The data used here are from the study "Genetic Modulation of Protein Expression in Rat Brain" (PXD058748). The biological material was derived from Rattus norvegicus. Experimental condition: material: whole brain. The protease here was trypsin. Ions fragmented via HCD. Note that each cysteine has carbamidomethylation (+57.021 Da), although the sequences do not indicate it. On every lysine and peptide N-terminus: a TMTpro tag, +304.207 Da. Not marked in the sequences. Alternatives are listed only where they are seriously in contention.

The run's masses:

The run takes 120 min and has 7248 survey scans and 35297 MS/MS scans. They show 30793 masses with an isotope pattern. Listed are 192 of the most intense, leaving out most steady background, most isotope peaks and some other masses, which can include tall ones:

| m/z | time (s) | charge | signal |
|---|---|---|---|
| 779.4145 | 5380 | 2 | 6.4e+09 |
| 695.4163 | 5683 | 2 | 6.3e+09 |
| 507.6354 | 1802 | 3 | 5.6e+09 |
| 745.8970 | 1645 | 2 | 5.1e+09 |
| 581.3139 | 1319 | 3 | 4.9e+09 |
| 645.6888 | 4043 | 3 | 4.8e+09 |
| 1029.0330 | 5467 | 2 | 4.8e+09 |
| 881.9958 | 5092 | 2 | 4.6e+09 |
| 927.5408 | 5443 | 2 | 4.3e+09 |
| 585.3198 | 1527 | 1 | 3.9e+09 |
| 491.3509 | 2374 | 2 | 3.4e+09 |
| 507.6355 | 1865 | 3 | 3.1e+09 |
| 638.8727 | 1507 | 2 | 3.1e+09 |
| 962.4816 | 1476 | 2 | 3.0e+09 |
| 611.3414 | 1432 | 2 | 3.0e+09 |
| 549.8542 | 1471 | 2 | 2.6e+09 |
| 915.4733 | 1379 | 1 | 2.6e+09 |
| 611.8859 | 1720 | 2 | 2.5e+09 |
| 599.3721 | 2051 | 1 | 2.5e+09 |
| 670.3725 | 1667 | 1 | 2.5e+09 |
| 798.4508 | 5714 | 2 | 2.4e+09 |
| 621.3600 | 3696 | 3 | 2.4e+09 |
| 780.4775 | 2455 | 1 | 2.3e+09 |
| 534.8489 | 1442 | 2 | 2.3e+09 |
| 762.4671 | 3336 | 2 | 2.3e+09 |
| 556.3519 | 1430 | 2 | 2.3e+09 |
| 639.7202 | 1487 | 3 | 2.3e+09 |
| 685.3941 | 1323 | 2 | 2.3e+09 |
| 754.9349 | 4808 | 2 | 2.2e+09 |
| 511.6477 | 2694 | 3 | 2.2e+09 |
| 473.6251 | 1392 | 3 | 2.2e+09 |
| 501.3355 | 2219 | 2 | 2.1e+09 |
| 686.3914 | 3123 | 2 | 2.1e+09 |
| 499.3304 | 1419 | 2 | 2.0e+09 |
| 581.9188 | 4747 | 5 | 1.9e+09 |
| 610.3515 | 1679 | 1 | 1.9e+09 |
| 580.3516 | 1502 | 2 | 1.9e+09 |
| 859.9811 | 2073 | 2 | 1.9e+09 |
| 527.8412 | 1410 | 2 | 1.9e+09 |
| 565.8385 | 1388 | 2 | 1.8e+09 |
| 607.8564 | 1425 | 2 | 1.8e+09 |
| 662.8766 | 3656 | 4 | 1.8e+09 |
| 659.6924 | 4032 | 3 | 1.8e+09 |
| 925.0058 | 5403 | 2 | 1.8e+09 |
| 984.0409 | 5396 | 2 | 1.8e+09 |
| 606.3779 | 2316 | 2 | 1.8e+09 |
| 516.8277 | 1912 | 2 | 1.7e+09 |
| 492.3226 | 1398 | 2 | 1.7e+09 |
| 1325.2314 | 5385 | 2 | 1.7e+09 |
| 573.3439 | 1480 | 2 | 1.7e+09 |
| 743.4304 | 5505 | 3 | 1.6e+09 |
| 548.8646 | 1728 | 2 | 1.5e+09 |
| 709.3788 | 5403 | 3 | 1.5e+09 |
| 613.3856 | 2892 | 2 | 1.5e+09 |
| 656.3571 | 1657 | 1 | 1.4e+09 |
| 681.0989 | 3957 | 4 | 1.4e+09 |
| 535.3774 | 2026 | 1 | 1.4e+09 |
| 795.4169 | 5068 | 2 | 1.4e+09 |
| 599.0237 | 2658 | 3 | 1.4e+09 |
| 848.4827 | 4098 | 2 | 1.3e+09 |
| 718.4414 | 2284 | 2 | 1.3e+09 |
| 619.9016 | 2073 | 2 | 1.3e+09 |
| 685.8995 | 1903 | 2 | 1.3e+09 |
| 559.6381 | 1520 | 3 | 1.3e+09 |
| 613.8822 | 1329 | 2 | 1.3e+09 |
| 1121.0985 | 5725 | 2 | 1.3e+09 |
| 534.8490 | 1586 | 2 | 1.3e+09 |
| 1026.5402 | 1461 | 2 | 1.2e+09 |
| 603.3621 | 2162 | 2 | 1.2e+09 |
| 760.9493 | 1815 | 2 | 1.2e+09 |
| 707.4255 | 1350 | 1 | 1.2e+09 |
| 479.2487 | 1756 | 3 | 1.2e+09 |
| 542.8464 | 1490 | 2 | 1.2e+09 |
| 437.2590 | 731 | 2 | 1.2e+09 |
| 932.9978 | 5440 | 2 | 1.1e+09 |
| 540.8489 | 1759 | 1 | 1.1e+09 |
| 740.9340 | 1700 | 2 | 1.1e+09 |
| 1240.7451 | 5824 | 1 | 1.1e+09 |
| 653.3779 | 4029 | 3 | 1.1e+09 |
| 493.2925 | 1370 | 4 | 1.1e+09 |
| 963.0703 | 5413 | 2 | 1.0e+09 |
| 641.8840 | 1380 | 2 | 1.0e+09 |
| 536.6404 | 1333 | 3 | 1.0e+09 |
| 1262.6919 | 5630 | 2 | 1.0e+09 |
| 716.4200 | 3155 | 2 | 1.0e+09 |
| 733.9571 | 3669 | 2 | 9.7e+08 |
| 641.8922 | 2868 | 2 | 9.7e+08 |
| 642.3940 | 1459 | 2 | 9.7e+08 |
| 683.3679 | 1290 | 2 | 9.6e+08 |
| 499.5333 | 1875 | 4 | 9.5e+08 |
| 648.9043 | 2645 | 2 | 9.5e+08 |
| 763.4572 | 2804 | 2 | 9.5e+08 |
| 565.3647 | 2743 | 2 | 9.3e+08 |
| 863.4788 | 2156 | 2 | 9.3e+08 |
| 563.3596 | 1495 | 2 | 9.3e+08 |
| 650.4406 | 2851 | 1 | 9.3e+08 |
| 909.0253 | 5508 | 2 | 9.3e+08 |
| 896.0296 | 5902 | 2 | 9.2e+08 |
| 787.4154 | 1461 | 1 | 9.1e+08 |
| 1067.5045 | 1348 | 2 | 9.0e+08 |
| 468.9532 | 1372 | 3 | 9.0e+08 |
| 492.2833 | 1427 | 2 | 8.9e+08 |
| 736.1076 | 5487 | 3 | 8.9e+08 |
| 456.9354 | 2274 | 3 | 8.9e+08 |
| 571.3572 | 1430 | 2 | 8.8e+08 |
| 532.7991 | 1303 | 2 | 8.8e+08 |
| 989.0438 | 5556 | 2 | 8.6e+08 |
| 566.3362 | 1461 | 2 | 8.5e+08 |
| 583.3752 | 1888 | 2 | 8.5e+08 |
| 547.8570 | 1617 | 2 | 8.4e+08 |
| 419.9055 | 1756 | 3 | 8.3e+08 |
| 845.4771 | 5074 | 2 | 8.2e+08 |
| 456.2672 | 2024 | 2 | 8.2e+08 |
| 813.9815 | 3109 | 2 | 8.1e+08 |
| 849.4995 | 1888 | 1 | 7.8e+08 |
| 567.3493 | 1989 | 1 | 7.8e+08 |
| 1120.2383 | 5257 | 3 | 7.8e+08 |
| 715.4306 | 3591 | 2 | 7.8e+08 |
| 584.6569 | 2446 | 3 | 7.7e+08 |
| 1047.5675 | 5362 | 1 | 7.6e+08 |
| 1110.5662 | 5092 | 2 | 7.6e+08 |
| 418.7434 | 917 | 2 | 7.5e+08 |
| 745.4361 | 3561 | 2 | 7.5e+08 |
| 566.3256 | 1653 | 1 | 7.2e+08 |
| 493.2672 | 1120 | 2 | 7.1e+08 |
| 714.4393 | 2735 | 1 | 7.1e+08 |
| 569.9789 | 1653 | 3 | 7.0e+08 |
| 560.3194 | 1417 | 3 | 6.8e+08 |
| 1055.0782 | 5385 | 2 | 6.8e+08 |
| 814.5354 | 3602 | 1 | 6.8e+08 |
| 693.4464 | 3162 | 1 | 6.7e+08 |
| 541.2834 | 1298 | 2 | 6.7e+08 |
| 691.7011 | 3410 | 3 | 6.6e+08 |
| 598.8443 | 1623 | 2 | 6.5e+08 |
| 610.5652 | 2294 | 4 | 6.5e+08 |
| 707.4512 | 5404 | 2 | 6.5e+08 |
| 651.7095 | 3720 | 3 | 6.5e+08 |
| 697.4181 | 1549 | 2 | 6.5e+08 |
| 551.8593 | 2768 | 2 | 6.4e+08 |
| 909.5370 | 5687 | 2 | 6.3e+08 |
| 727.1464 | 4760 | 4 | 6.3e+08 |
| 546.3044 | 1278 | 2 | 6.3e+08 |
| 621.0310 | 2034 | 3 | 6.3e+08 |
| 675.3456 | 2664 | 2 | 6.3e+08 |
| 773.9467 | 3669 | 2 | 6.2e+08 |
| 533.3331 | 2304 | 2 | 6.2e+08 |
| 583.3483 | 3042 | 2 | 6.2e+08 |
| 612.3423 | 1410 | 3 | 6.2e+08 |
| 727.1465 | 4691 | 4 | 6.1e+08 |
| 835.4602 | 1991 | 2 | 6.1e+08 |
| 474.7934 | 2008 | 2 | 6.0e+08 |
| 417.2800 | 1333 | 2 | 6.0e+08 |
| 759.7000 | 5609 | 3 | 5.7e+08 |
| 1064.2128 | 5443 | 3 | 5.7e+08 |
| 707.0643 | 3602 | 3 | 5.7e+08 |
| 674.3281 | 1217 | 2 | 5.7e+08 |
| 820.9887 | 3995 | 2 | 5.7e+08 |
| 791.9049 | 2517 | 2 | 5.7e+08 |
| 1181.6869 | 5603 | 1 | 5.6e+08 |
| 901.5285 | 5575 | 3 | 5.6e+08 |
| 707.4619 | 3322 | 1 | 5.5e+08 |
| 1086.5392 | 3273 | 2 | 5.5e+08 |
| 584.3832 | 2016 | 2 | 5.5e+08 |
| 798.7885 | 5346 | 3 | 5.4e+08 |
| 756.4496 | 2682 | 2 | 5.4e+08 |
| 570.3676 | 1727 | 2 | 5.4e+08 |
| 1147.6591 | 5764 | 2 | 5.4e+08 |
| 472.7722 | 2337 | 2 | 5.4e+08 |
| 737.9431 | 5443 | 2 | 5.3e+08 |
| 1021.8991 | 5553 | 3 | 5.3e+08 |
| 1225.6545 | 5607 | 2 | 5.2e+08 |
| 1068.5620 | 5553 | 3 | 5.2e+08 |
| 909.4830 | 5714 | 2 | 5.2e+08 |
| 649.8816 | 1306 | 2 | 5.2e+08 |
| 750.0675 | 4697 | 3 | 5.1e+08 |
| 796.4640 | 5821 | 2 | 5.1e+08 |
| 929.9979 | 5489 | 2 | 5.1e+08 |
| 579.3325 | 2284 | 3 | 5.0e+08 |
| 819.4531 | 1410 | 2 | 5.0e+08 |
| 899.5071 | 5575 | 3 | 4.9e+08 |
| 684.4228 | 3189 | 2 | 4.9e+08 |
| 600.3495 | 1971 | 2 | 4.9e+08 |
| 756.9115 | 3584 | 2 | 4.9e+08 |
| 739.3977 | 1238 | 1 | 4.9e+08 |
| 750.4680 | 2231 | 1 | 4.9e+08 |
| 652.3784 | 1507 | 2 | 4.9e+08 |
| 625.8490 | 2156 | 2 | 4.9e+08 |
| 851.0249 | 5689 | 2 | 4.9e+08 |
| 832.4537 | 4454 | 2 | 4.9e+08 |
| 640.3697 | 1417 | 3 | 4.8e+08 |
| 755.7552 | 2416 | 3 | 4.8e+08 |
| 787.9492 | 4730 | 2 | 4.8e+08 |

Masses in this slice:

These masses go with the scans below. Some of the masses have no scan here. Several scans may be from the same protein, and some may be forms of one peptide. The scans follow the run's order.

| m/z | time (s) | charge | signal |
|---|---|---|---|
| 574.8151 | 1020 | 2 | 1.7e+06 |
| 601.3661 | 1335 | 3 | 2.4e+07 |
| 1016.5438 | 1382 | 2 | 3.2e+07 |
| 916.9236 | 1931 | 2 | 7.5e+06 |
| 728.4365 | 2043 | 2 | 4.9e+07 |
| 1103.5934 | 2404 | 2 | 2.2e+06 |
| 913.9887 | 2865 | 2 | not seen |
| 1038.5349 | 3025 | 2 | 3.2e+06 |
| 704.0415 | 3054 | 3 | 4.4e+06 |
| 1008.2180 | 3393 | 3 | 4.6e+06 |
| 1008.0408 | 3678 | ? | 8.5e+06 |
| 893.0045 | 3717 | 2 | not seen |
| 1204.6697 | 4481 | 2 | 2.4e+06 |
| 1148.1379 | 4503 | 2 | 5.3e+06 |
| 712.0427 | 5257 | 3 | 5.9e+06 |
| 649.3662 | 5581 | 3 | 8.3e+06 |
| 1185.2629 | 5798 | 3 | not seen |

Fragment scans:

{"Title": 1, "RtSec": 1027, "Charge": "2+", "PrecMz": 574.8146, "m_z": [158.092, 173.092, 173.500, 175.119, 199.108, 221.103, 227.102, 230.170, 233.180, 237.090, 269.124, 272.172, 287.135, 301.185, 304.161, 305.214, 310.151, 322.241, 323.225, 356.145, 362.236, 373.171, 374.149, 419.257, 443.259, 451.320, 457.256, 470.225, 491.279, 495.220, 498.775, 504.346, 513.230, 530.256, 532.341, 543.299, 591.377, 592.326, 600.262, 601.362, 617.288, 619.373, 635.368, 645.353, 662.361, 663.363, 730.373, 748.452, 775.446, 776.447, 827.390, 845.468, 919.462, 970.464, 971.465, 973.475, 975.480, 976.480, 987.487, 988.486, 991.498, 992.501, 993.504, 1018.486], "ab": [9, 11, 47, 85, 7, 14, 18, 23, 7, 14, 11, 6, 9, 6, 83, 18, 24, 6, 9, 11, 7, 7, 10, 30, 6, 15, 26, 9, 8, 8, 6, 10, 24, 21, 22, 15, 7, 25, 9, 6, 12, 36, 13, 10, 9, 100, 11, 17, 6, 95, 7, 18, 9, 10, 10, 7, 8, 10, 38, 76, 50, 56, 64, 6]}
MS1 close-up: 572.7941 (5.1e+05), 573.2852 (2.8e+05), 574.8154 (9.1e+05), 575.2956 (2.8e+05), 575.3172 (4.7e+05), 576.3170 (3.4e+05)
Fragment annotation:
158.092  y1-NH3
175.119  y1
287.135  y2-NH3
304.161  y2
305.214  tag ion
356.145  internal-PEE
419.257  b1
504.346  a2
513.230  y4-NH3
530.256  y4
532.341  b2
591.377  a3
600.262  y5-NH3
601.362  b3-H2O
617.288  y5
619.373  b3
730.373  y6
845.468  b5
Interpretation: NISPEER, probability 95%

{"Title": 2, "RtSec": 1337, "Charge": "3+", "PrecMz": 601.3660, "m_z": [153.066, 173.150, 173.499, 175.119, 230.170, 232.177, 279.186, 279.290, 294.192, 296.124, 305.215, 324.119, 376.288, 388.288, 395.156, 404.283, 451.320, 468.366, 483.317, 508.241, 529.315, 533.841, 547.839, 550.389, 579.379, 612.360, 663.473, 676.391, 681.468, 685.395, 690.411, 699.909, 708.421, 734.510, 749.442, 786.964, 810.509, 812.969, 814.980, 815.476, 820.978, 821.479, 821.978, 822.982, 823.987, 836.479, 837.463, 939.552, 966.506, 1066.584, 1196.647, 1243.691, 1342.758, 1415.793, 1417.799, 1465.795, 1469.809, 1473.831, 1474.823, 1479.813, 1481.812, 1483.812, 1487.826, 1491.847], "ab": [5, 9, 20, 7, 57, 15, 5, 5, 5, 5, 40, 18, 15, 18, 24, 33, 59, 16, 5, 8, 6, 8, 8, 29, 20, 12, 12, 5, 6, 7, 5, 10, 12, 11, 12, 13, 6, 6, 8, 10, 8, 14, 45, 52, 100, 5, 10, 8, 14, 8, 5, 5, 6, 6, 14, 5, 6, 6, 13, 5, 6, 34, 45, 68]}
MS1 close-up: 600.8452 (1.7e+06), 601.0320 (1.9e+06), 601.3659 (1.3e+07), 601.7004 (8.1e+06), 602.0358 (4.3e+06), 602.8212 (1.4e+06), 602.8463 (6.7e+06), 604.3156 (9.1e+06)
Fragment annotation:
305.215  tag ion
376.288  a1
404.283  b1
451.320  y1
483.317  b3++
547.839  b4++
579.379  y2
612.360  b5++
676.391  b6++
690.411  y3-H2O
699.909  y6++
708.421  y3
837.463  y4
966.506  y5
Interpretation: VKEEEQK, probability 99%

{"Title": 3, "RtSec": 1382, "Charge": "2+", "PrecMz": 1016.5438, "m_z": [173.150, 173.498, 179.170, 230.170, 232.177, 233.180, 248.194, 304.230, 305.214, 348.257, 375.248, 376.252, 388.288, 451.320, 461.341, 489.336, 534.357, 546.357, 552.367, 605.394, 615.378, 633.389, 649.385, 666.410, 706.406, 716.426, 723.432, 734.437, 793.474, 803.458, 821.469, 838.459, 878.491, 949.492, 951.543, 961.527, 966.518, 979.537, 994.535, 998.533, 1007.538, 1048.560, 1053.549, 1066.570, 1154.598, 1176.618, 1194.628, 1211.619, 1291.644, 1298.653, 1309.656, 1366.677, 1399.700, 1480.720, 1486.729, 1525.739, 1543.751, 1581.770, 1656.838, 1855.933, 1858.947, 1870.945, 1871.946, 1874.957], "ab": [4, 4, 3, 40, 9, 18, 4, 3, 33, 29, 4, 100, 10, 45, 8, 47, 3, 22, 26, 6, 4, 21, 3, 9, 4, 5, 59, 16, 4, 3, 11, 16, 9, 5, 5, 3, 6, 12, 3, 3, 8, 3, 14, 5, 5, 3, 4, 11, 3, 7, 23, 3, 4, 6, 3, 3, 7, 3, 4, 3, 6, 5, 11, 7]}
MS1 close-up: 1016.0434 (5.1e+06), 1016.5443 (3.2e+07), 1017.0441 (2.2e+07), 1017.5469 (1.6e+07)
Fragment annotation:
305.214  tag ion
348.257  a1
376.252  b1
451.320  y1
461.341  a2
489.336  b2
534.357  y2-H2O
546.357  b3
552.367  y2
605.394  a4
615.378  b4-H2O
633.389  b4
649.385  y3-NH3
666.410  y3
706.406  y4-NH3
716.426  b5-H2O
723.432  y4
734.437  b5
793.474  a6
803.458  b6-H2O
821.469  b6
838.459  y5
878.491  b7
949.492  y6-NH3
951.543  a8
961.527  b8-H2O
966.518  y6
979.537  b8
1007.538  prec-H2O++
1048.560  b9-H2O
1053.549  y7
1066.570  b9
1154.598  y8
1176.618  b10-H2O
1194.628  b10
1211.619  y9
1291.644  b11-H2O
1298.653  y10
1309.656  b11
1366.677  b12
1399.700  y11
1480.720  b13
1486.729  y12
1525.739  y13-H2O
1543.751  y13
1581.770  b14
1656.838  y14
Interpretation: ALGSTSGTSQDGNTK, probability 99%

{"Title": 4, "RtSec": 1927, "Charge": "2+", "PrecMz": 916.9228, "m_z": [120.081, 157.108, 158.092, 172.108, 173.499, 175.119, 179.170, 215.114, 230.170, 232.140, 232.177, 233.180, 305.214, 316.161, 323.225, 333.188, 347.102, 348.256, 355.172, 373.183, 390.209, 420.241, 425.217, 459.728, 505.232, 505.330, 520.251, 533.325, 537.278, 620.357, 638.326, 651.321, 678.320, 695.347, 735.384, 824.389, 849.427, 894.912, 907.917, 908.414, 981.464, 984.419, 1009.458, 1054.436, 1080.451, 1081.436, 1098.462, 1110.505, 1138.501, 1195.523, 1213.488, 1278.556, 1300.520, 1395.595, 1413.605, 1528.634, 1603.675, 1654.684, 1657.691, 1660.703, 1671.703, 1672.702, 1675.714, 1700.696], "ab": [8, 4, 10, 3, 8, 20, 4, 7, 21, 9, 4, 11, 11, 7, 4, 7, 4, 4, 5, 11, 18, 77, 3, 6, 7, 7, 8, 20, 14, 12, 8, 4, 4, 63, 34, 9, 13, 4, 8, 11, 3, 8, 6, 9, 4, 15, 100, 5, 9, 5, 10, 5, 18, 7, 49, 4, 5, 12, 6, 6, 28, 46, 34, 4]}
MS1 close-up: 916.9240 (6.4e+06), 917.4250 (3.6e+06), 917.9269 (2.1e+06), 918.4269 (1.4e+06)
Fragment annotation:
120.081  Imm-F
157.108  y1-H2O
158.092  y1-NH3
175.119  y1
215.114  y2-NH3
232.140  y2
305.214  tag ion
316.161  y3-NH3
333.188  y3
347.102  internal-CEG
373.183  y4-NH3
390.209  y4
420.241  b1
505.330  a2
520.251  y5-NH3
533.325  b2
537.278  y5
620.357  b3
638.326  y6
678.320  y7-NH3
695.347  y7
735.384  b4
824.389  y8
849.427  b5
907.917  prec-H2O++
908.414  prec-NH3++
981.464  a6
984.419  y9
1009.458  b6
1080.451  y10-H2O
1081.436  y10-NH3
1098.462  y10
1110.505  a7
1138.501  b7
1195.523  b8
1213.488  y11
1278.556  b9-H2O
1300.520  y12
1395.595  y13-H2O
1413.605  y13
Interpretation: DLSDNCEGTFGTGR, probability 99%

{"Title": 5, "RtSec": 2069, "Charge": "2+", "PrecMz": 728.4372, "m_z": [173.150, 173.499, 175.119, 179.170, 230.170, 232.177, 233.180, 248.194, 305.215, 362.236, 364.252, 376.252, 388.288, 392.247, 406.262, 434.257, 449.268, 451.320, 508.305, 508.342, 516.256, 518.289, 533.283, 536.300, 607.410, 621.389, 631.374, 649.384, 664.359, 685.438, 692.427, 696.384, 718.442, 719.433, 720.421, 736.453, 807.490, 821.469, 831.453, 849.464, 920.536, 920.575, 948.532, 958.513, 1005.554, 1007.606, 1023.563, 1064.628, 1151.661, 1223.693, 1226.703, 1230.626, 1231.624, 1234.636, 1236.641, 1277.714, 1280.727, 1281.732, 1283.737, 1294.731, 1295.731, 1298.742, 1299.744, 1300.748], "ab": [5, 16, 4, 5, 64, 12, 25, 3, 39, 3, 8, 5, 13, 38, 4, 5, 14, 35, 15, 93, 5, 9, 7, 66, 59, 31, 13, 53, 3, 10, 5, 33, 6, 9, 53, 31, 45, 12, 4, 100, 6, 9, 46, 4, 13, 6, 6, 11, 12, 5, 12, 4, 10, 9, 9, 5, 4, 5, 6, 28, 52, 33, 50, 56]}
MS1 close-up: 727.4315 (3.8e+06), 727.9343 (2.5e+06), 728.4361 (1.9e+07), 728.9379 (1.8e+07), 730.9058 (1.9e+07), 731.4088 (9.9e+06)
Fragment annotation:
305.215  tag ion
364.252  a1
392.247  b1
449.268  b2
451.320  y1
508.305  a3
508.342  y2
518.289  b3-H2O
536.300  b3
607.410  y3
621.389  a4
631.374  b4-H2O
649.384  b4
692.427  a5
718.442  y4-H2O
719.433  prec-H2O++
720.421  b5
736.453  y4
807.490  y5
821.469  a6
831.453  b6-H2O
849.464  b6
920.536  a7
920.575  y6
948.532  b7
1005.554  b8
1007.606  y7
1064.628  y8
Interpretation: SGSIAEVGK, probability 99%

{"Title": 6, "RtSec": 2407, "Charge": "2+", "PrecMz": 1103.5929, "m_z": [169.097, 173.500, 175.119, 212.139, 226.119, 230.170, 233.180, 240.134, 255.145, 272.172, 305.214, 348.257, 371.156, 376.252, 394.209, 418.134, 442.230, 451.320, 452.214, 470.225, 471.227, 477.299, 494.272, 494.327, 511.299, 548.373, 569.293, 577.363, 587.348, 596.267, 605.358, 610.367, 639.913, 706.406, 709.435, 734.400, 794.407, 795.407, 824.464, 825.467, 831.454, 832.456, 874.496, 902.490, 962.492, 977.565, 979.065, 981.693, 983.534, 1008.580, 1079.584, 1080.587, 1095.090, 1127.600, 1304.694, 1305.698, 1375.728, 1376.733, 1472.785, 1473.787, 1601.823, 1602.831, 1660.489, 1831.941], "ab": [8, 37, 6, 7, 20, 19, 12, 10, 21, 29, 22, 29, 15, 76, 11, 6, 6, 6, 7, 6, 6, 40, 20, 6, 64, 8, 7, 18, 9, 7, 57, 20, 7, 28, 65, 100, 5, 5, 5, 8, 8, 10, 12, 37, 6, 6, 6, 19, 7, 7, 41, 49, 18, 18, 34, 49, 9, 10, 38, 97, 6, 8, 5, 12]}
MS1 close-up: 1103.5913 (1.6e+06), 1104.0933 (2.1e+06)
Fragment annotation:
169.097  internal-PA
175.119  y1
226.119  internal-PQ
240.134  internal-PAA
255.145  y2-NH3
272.172  y2
305.214  tag ion
348.257  a1
371.156  internal-PGTD
376.252  b1
394.209  internal-PAPQ
470.225  internal-PGTDV
477.299  b2
494.272  y5-NH3
511.299  y5
569.293  internal-PGTDVV
577.363  a3
587.348  b3-H2O
596.267  internal-PQPGTD
605.358  b3
610.367  y6
706.406  a4
709.435  y7
734.400  b4
824.464  y8
831.454  b5
874.496  a6
902.490  b6
1079.584  y11
1080.587  y11 isotope
1095.090  prec-NH3++
1127.600  b8
1304.694  y13
1305.698  y13 isotope
1375.728  y14
1376.733  y14 isotope
1472.785  y15
1601.823  y16
1602.831  y16 isotope
Interpretation: ATQEPAPQPGTDVVPAAPR, probability 99%

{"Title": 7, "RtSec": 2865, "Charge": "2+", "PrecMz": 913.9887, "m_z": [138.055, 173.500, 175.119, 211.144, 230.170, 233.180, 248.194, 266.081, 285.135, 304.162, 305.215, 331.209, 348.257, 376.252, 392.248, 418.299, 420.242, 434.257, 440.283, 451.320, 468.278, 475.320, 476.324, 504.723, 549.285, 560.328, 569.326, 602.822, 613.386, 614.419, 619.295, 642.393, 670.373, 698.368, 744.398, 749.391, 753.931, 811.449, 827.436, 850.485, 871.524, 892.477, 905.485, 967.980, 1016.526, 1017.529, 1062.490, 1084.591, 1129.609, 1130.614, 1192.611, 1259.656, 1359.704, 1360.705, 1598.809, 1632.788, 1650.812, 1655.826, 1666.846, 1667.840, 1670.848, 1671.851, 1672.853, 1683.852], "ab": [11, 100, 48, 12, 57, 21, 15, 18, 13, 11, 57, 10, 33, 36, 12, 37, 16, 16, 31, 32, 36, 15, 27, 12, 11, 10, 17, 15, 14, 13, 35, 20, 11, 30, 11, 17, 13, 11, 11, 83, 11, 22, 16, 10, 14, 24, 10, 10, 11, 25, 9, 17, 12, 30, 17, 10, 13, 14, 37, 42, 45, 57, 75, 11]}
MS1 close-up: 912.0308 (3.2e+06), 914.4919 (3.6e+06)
Fragment annotation:
175.119  y1
305.215  tag ion
331.209  y3
440.283  a1
468.278  b1
569.326  b2
670.373  a3
698.368  b3
811.449  b4
905.485  prec-NH3++
1016.526  y9
1084.591  b7
1129.609  y10
1359.704  y12
Interpretation: YTEITATHFQGVR, probability 99%

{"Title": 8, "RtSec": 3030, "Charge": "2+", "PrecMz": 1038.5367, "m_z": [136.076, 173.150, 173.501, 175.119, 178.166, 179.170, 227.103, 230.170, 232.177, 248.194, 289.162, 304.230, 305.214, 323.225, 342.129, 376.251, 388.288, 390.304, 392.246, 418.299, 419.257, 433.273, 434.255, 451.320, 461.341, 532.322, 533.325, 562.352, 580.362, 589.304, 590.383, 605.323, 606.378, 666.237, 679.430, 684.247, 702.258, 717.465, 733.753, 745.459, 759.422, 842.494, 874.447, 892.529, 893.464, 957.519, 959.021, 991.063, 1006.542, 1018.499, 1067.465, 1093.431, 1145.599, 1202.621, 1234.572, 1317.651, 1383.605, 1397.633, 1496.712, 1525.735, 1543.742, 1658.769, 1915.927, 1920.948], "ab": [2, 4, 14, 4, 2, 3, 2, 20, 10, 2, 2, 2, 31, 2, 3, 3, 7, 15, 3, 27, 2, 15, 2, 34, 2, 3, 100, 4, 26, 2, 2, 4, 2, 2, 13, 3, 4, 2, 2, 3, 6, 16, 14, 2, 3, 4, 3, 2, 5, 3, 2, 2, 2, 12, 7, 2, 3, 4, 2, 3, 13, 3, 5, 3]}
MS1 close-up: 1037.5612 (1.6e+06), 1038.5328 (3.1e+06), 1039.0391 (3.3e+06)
Fragment annotation:
136.076  Imm-Y
227.103  internal-PE
305.214  tag ion
342.129  internal-DPE
390.304  a1
418.299  b1
451.320  y1
533.325  b2
562.352  y2-H2O
580.362  y2
679.430  y3
759.422  b4
842.494  y4
874.447  b5
957.519  y5
1018.499  b7
1145.599  y7
1202.621  y8
1234.572  b9
1317.651  y9
1397.633  b10
1496.712  b11
1525.735  y11-H2O
1543.742  y11
1658.769  y12
Interpretation: IDPEDGSTDYVEK, probability 99%

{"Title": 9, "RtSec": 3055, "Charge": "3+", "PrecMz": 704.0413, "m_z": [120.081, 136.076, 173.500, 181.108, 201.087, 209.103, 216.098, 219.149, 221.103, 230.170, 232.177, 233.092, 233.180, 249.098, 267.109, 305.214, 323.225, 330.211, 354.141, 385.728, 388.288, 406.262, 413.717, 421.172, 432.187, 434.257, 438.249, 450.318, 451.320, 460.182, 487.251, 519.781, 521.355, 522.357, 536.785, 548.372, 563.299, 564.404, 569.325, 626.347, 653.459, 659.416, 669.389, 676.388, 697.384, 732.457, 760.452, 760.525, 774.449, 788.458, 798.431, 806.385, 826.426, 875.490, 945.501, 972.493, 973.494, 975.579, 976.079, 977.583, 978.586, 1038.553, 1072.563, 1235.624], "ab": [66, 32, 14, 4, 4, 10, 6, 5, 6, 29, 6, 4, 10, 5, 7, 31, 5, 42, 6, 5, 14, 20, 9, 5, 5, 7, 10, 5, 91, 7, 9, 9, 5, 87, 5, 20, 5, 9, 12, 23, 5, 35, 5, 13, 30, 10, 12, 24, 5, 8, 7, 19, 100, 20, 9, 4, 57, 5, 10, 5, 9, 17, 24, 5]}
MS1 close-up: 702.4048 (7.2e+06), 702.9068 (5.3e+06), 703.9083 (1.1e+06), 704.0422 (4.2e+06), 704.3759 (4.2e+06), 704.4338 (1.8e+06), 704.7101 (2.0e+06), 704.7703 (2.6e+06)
Fragment annotation:
120.081  Imm-F
136.076  Imm-Y
181.108  internal-HA-CO
201.087  internal-AE
209.103  internal-HA
249.098  internal-EH-H2O
267.109  internal-EH
305.214  tag ion
330.211  y3++
354.141  internal-SEH
385.728  y4-H2O++
406.262  b1
421.172  internal-YGAE
438.249  y5++
451.320  y1
519.781  y6++
522.357  y2
569.325  b2
626.347  b3
659.416  y3
669.389  a4
697.384  b4
788.458  y4
798.431  a5
826.426  b5
875.490  y5
945.501  a6
973.494  b6
1038.553  y6
1072.563  b7
1235.624  b8
Interpretation: TYGAEFVYSEHAK, probability 99%

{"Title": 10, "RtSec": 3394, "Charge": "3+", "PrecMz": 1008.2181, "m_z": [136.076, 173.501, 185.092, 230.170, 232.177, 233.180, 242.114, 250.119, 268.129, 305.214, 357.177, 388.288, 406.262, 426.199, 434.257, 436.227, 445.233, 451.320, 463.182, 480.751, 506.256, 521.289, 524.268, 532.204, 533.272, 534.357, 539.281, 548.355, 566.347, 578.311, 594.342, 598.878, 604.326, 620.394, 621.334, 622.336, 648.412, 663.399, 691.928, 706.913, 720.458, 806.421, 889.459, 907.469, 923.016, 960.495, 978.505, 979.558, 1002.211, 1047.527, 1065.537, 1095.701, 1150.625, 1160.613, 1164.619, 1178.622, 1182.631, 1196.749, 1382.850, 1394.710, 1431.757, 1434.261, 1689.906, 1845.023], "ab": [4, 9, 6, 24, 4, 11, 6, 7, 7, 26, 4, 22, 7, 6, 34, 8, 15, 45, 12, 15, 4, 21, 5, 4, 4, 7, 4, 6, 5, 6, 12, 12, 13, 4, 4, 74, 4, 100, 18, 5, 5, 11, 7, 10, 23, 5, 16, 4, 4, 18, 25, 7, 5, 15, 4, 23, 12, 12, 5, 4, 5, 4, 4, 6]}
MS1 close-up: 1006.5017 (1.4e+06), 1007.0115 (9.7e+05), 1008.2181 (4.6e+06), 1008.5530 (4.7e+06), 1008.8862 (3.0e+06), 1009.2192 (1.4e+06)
Fragment annotation:
136.076  Imm-Y
185.092  internal-PS
305.214  tag ion
357.177  internal-PSTA
406.262  a1
434.257  b1
451.320  y1
463.182  internal-PSYD
521.289  b2
534.357  internal-TK
548.355  y4++
566.347  y2
594.342  a3
598.878  y5++
604.326  b3-H2O
622.336  b3
648.412  y6++
663.399  y3
691.928  y7++
720.458  internal-SVTK
806.421  b5
889.459  b6-H2O
907.469  b6
923.016  y11++
960.495  b7-H2O
978.505  b7
979.558  y12++
1002.211  prec-H2O+++
1047.527  b8-H2O
1065.537  b8
1095.701  y4
1150.625  a9
1160.613  b9-H2O
1178.622  b9
1196.749  y5
1382.850  y7
1845.023  y11
Interpretation: ESTPSTASLPSYDSVTKPDK, probability 99%

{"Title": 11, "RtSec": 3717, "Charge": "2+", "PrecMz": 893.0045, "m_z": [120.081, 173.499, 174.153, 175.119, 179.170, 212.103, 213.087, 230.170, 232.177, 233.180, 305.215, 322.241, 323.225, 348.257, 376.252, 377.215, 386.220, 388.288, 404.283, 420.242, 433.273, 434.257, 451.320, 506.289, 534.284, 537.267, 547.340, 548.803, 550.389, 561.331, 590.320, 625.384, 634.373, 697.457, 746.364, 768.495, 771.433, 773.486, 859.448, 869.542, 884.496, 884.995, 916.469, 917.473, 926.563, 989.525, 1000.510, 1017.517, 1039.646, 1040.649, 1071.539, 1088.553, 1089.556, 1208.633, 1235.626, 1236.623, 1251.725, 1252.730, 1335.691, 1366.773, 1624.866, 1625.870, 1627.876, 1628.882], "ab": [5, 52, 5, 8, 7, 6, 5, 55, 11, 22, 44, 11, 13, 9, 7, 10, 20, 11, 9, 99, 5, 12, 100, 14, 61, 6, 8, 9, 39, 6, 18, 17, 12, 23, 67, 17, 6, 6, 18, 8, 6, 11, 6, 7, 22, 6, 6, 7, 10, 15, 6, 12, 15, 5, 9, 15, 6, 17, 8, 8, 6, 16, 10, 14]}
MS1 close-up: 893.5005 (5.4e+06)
Fragment annotation:
120.081  Imm-F
212.103  internal-NP
213.087  internal-PD
305.215  tag ion
420.242  b1
451.320  y1
506.289  a2
534.284  b2
550.389  y2
697.457  y3
746.364  b4
768.495  y4
859.448  b5
869.542  y5
884.496  prec-NH3++
884.995  prec-NH3++ isotope
916.469  b6
917.473  b6 isotope
926.563  y6
989.525  a7
1017.517  b7
1039.646  y7
1088.553  b8
1089.556  b8 isotope
1235.626  b9
1251.725  y9
Interpretation: DNPDLGTAFVK, probability 99%

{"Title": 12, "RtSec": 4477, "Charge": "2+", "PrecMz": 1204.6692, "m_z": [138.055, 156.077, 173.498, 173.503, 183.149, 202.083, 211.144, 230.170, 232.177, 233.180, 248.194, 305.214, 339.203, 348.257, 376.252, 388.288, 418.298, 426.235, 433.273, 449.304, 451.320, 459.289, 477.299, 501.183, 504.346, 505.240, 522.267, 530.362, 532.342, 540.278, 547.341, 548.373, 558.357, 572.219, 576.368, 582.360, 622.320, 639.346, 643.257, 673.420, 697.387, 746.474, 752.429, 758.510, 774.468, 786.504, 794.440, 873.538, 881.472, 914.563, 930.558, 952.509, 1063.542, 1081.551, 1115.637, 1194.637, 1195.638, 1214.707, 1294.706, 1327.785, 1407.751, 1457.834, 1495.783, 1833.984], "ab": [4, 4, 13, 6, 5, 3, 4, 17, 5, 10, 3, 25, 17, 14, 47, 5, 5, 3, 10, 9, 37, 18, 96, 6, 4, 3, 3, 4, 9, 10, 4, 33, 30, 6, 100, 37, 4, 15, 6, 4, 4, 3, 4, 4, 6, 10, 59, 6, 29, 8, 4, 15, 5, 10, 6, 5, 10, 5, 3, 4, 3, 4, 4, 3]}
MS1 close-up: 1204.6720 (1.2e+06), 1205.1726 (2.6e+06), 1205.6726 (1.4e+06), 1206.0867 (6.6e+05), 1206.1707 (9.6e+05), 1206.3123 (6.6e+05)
Fragment annotation:
183.149  internal-PL-CO
202.083  internal-SN
211.144  internal-PL
305.214  tag ion
339.203  internal-PLQ
348.257  a1
376.252  b1
426.235  internal-PLQS
449.304  a2
451.320  y1
459.289  b2-H2O
477.299  b2
540.278  internal-PLQSN
548.373  a3
558.357  b3-H2O
576.368  b3
582.360  y2
639.346  internal-PLQSNV
673.420  b4
697.387  y3
758.510  a5
786.504  b5
794.440  y4
881.472  y5
914.563  b6
952.509  y6
1063.542  y7-H2O
1081.551  y7
1115.637  b8
1194.637  y8
1214.707  b9
1327.785  b10
1407.751  y10
Interpretation: ATVPLQSNVIEASPDMK, probability 99%

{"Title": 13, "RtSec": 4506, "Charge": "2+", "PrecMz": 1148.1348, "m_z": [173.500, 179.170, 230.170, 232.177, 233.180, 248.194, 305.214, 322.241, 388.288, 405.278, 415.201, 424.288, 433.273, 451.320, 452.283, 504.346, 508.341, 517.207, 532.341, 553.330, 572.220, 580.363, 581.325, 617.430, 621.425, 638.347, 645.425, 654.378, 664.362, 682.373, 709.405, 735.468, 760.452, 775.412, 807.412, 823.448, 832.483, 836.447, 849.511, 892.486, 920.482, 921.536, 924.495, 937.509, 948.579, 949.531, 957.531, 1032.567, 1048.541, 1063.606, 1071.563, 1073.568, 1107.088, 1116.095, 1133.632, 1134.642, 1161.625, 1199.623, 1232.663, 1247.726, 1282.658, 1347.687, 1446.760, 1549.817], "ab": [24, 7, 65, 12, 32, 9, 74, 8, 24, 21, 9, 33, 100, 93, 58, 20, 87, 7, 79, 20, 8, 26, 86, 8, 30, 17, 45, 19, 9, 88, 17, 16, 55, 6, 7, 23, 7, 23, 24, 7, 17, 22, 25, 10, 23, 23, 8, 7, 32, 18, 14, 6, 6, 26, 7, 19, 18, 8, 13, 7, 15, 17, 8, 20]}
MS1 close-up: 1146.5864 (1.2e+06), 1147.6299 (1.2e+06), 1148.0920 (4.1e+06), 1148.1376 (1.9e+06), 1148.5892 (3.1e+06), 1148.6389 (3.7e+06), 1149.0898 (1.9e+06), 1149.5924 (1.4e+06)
Fragment annotation:
305.214  tag ion
405.278  a1
433.273  b1
451.320  y1
504.346  a2
508.341  y2
517.207  internal-IDCQ
532.341  b2
617.430  a3
621.425  y3
645.425  b3
735.468  y4
760.452  b4
832.483  y5-NH3
849.511  y5
892.486  a5
920.482  b5
948.579  y6
1048.541  b6
1063.606  y7
1133.632  a7
1134.642  y8
1161.625  b7
1232.663  b8
1247.726  y9
1347.687  b9
1446.760  b10
Interpretation: QVIDCQLADVNNLGK, probability 99%

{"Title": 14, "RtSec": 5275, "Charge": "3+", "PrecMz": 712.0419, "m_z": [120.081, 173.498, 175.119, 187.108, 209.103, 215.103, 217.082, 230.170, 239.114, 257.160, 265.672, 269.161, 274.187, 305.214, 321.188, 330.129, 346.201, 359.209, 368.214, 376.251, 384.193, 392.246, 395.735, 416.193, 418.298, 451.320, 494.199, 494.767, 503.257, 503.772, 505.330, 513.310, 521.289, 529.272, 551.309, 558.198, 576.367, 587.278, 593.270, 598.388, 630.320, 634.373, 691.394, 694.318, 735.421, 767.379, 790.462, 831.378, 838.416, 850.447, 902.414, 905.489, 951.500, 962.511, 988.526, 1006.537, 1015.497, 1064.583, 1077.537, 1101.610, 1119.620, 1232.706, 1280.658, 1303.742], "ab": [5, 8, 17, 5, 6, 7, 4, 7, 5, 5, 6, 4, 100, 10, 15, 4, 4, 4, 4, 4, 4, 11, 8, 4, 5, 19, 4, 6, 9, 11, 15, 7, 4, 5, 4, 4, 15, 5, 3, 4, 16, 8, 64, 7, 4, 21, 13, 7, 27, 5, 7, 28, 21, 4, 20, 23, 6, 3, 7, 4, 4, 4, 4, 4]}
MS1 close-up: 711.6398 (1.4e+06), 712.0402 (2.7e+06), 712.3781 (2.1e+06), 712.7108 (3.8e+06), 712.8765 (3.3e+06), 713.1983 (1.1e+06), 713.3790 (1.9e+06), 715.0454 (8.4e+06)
Fragment annotation:
175.119  y1
187.108  internal-DV-CO
209.103  internal-AH
215.103  internal-DV
217.082  internal-DT
239.114  internal-HT
257.160  y2-NH3
274.187  y2
305.214  tag ion
330.129  internal-DVD
384.193  y7-CH4SO++
392.246  b1
416.193  y7++
505.330  b2
529.272  y5-CH4SO
576.367  b3
593.270  y5
630.320  y6-CH4SO
691.394  b4
694.318  y6
767.379  y7-CH4SO
790.462  b5
831.378  y7
838.416  y8-CH4SO
902.414  y8
905.489  b6
951.500  y9-CH4SO
988.526  b7-H2O
1006.537  b7
1015.497  y9
1064.583  y10-CH4SO
1101.610  b8-H2O
1119.620  b8
1232.706  b9
1280.658  y12-CH4SO
1303.742  b10
Interpretation: SLADVDTILAHTM[Oxidation]GDVR, probability 99%

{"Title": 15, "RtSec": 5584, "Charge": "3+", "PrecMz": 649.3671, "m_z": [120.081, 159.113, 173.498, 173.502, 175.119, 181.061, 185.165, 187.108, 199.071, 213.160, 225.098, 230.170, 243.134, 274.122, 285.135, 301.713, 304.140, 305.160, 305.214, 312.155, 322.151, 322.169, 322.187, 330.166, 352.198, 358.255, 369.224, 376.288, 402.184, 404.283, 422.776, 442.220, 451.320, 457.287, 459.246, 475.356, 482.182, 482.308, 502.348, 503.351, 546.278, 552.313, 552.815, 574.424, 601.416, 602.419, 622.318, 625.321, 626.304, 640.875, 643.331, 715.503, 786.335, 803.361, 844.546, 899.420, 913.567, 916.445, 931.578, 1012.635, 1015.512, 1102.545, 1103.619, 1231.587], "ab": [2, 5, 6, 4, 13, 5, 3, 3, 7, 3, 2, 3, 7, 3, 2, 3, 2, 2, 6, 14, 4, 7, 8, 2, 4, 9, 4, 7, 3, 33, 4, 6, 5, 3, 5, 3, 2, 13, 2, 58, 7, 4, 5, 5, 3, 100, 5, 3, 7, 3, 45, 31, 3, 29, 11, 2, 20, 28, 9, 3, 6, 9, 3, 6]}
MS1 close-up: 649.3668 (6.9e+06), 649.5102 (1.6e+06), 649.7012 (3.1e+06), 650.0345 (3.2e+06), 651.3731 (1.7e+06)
Fragment annotation:
120.081  Imm-F
159.113  internal-SV-CO
175.119  y1
185.165  internal-VI-CO
187.108  internal-SV
213.160  internal-VI
225.098  internal-SH
243.134  internal-IE
274.122  internal-LC
285.135  internal-HF
304.140  internal-PSH-H2O
305.160  y2-NH3
305.214  tag ion
312.155  internal-IES-H2O
322.151  internal-PSH
322.169  y5++
322.187  y2
330.166  internal-IES
376.288  a1
402.184  y6++
404.283  b1
442.220  y3-NH3
459.246  y3
475.356  a2
482.182  internal-CPSH
503.351  b2
546.278  y4
574.424  a3
602.419  b3
625.321  y5-H2O
626.304  y5-NH3
643.331  y5
715.503  b4
786.335  y6-NH3
803.361  y6
844.546  b5
899.420  y7-NH3
913.567  b6-H2O
916.445  y7
931.578  b6
1012.635  b7-H2O
1015.512  y8
1102.545  y9
1231.587  y10
Interpretation: VVVIESVLCPSHFR, probability 99%

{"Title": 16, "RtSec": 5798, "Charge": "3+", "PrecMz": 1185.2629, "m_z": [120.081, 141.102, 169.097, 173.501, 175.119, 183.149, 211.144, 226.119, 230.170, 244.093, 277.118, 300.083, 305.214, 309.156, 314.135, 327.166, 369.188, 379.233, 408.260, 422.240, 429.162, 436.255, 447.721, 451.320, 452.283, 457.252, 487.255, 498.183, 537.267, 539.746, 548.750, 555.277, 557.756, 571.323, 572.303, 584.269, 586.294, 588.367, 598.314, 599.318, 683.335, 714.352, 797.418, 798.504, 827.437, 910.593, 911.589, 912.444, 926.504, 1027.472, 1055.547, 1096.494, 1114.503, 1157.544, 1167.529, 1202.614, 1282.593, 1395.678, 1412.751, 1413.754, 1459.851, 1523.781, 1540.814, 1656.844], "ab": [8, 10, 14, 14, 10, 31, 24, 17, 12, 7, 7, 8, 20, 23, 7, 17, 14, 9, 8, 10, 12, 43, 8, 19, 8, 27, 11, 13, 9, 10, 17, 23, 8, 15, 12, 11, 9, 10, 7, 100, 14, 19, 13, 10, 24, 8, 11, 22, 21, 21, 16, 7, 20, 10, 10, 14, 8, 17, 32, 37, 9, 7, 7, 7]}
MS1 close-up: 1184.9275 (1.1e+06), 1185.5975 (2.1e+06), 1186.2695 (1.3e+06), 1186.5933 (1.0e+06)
Fragment annotation:
120.081  Imm-F
175.119  y1
226.119  internal-PAG
305.214  tag ion
314.135  internal-PTD
327.166  internal-PAGT
379.233  internal-APLP
408.260  a1
429.162  internal-PTDD
436.255  b1
457.252  y4-CH4SO
487.255  internal-PLFE
555.277  internal-PAGTLD
571.323  a2
586.294  y5-CH4SO
599.318  b2
714.352  y6-CH4SO
797.418  b4
827.437  y7-CH4SO
912.444  b5
926.504  y8-CH4SO
1027.472  b6
1055.547  y9-CH4SO
1096.494  b7-H2O
1114.503  b7
1167.529  b8-H2O
1202.614  y10-CH4SO
1282.593  b9
1395.678  b10
1412.751  y12-CH4SO
1413.754  y12-CH4SO isotope
1540.814  y13-CH4SO
Interpretation: MYPTDDSAPLPAGTLDQPLFEVIQEAM[Oxidation]QR, probability 90%

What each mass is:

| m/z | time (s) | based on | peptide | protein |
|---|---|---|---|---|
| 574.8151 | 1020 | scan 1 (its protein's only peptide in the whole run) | NISPEER | Gemin4 (rests on one peptide) |
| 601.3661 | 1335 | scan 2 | VKEEEQK | Ank2 |
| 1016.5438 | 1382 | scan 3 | ALGSTSGTSQDGNTK | Trio |
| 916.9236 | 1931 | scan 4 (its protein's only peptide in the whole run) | DLSDNCEGTFGTGR | Wnk2 (rests on one peptide) |
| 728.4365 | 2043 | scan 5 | SGSIAEVGK | Agl |
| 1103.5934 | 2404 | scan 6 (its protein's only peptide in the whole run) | ATQEPAPQPGTDVVPAAPR | FLYWCH-type zinc finger-containing protein 1 (A6HCM1) (rests on one peptide) |
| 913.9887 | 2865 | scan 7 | YTEITATHFQGVR | Agl |
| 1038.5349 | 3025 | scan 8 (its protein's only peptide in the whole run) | IDPEDGSTDYVEK | RCG21059 (A6KDI7) (rests on one peptide) |
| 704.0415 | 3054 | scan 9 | TYGAEFVYSEHAK | Dnajc13 |
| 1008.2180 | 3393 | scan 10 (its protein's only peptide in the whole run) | ESTPSTASLPSYDSVTKPDK | Scn8a (rests on one peptide) |
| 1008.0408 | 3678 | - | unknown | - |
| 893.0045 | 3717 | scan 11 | DNPDLGTAFVK | Asap1 |
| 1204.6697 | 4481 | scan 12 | ATVPLQSNVIEASPDMK | Dnajc13 |
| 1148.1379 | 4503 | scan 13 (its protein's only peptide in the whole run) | QVIDCQLADVNNLGK | Lap3 (rests on one peptide) |
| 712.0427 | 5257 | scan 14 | SLADVDTILAHTM[Oxidation]GDVR | Lamb2 |
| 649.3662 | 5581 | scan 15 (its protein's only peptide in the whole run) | VVVIESVLCPSHFR | Actr10 (rests on one peptide) |
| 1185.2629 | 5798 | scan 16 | MYPTDDSAPLPAGTLDQPLFEVIQEAM[Oxidation]QR | Agl |

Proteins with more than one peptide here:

- Scans 5, 7 and 16: 3 peptides of Glycogen debranching enzyme (Agl, A6HVA9). These scans cover residues 512-524, 978-986 and 1182-1210 of its 1532 residues.
- Scans 9 and 12: 2 peptides of DnaJ heat shock protein family (Hsp40) member C13 (Dnajc13, A0A8I6AFJ7). These scans cover residues 961-977 and 1680-1692 of its 2251 residues.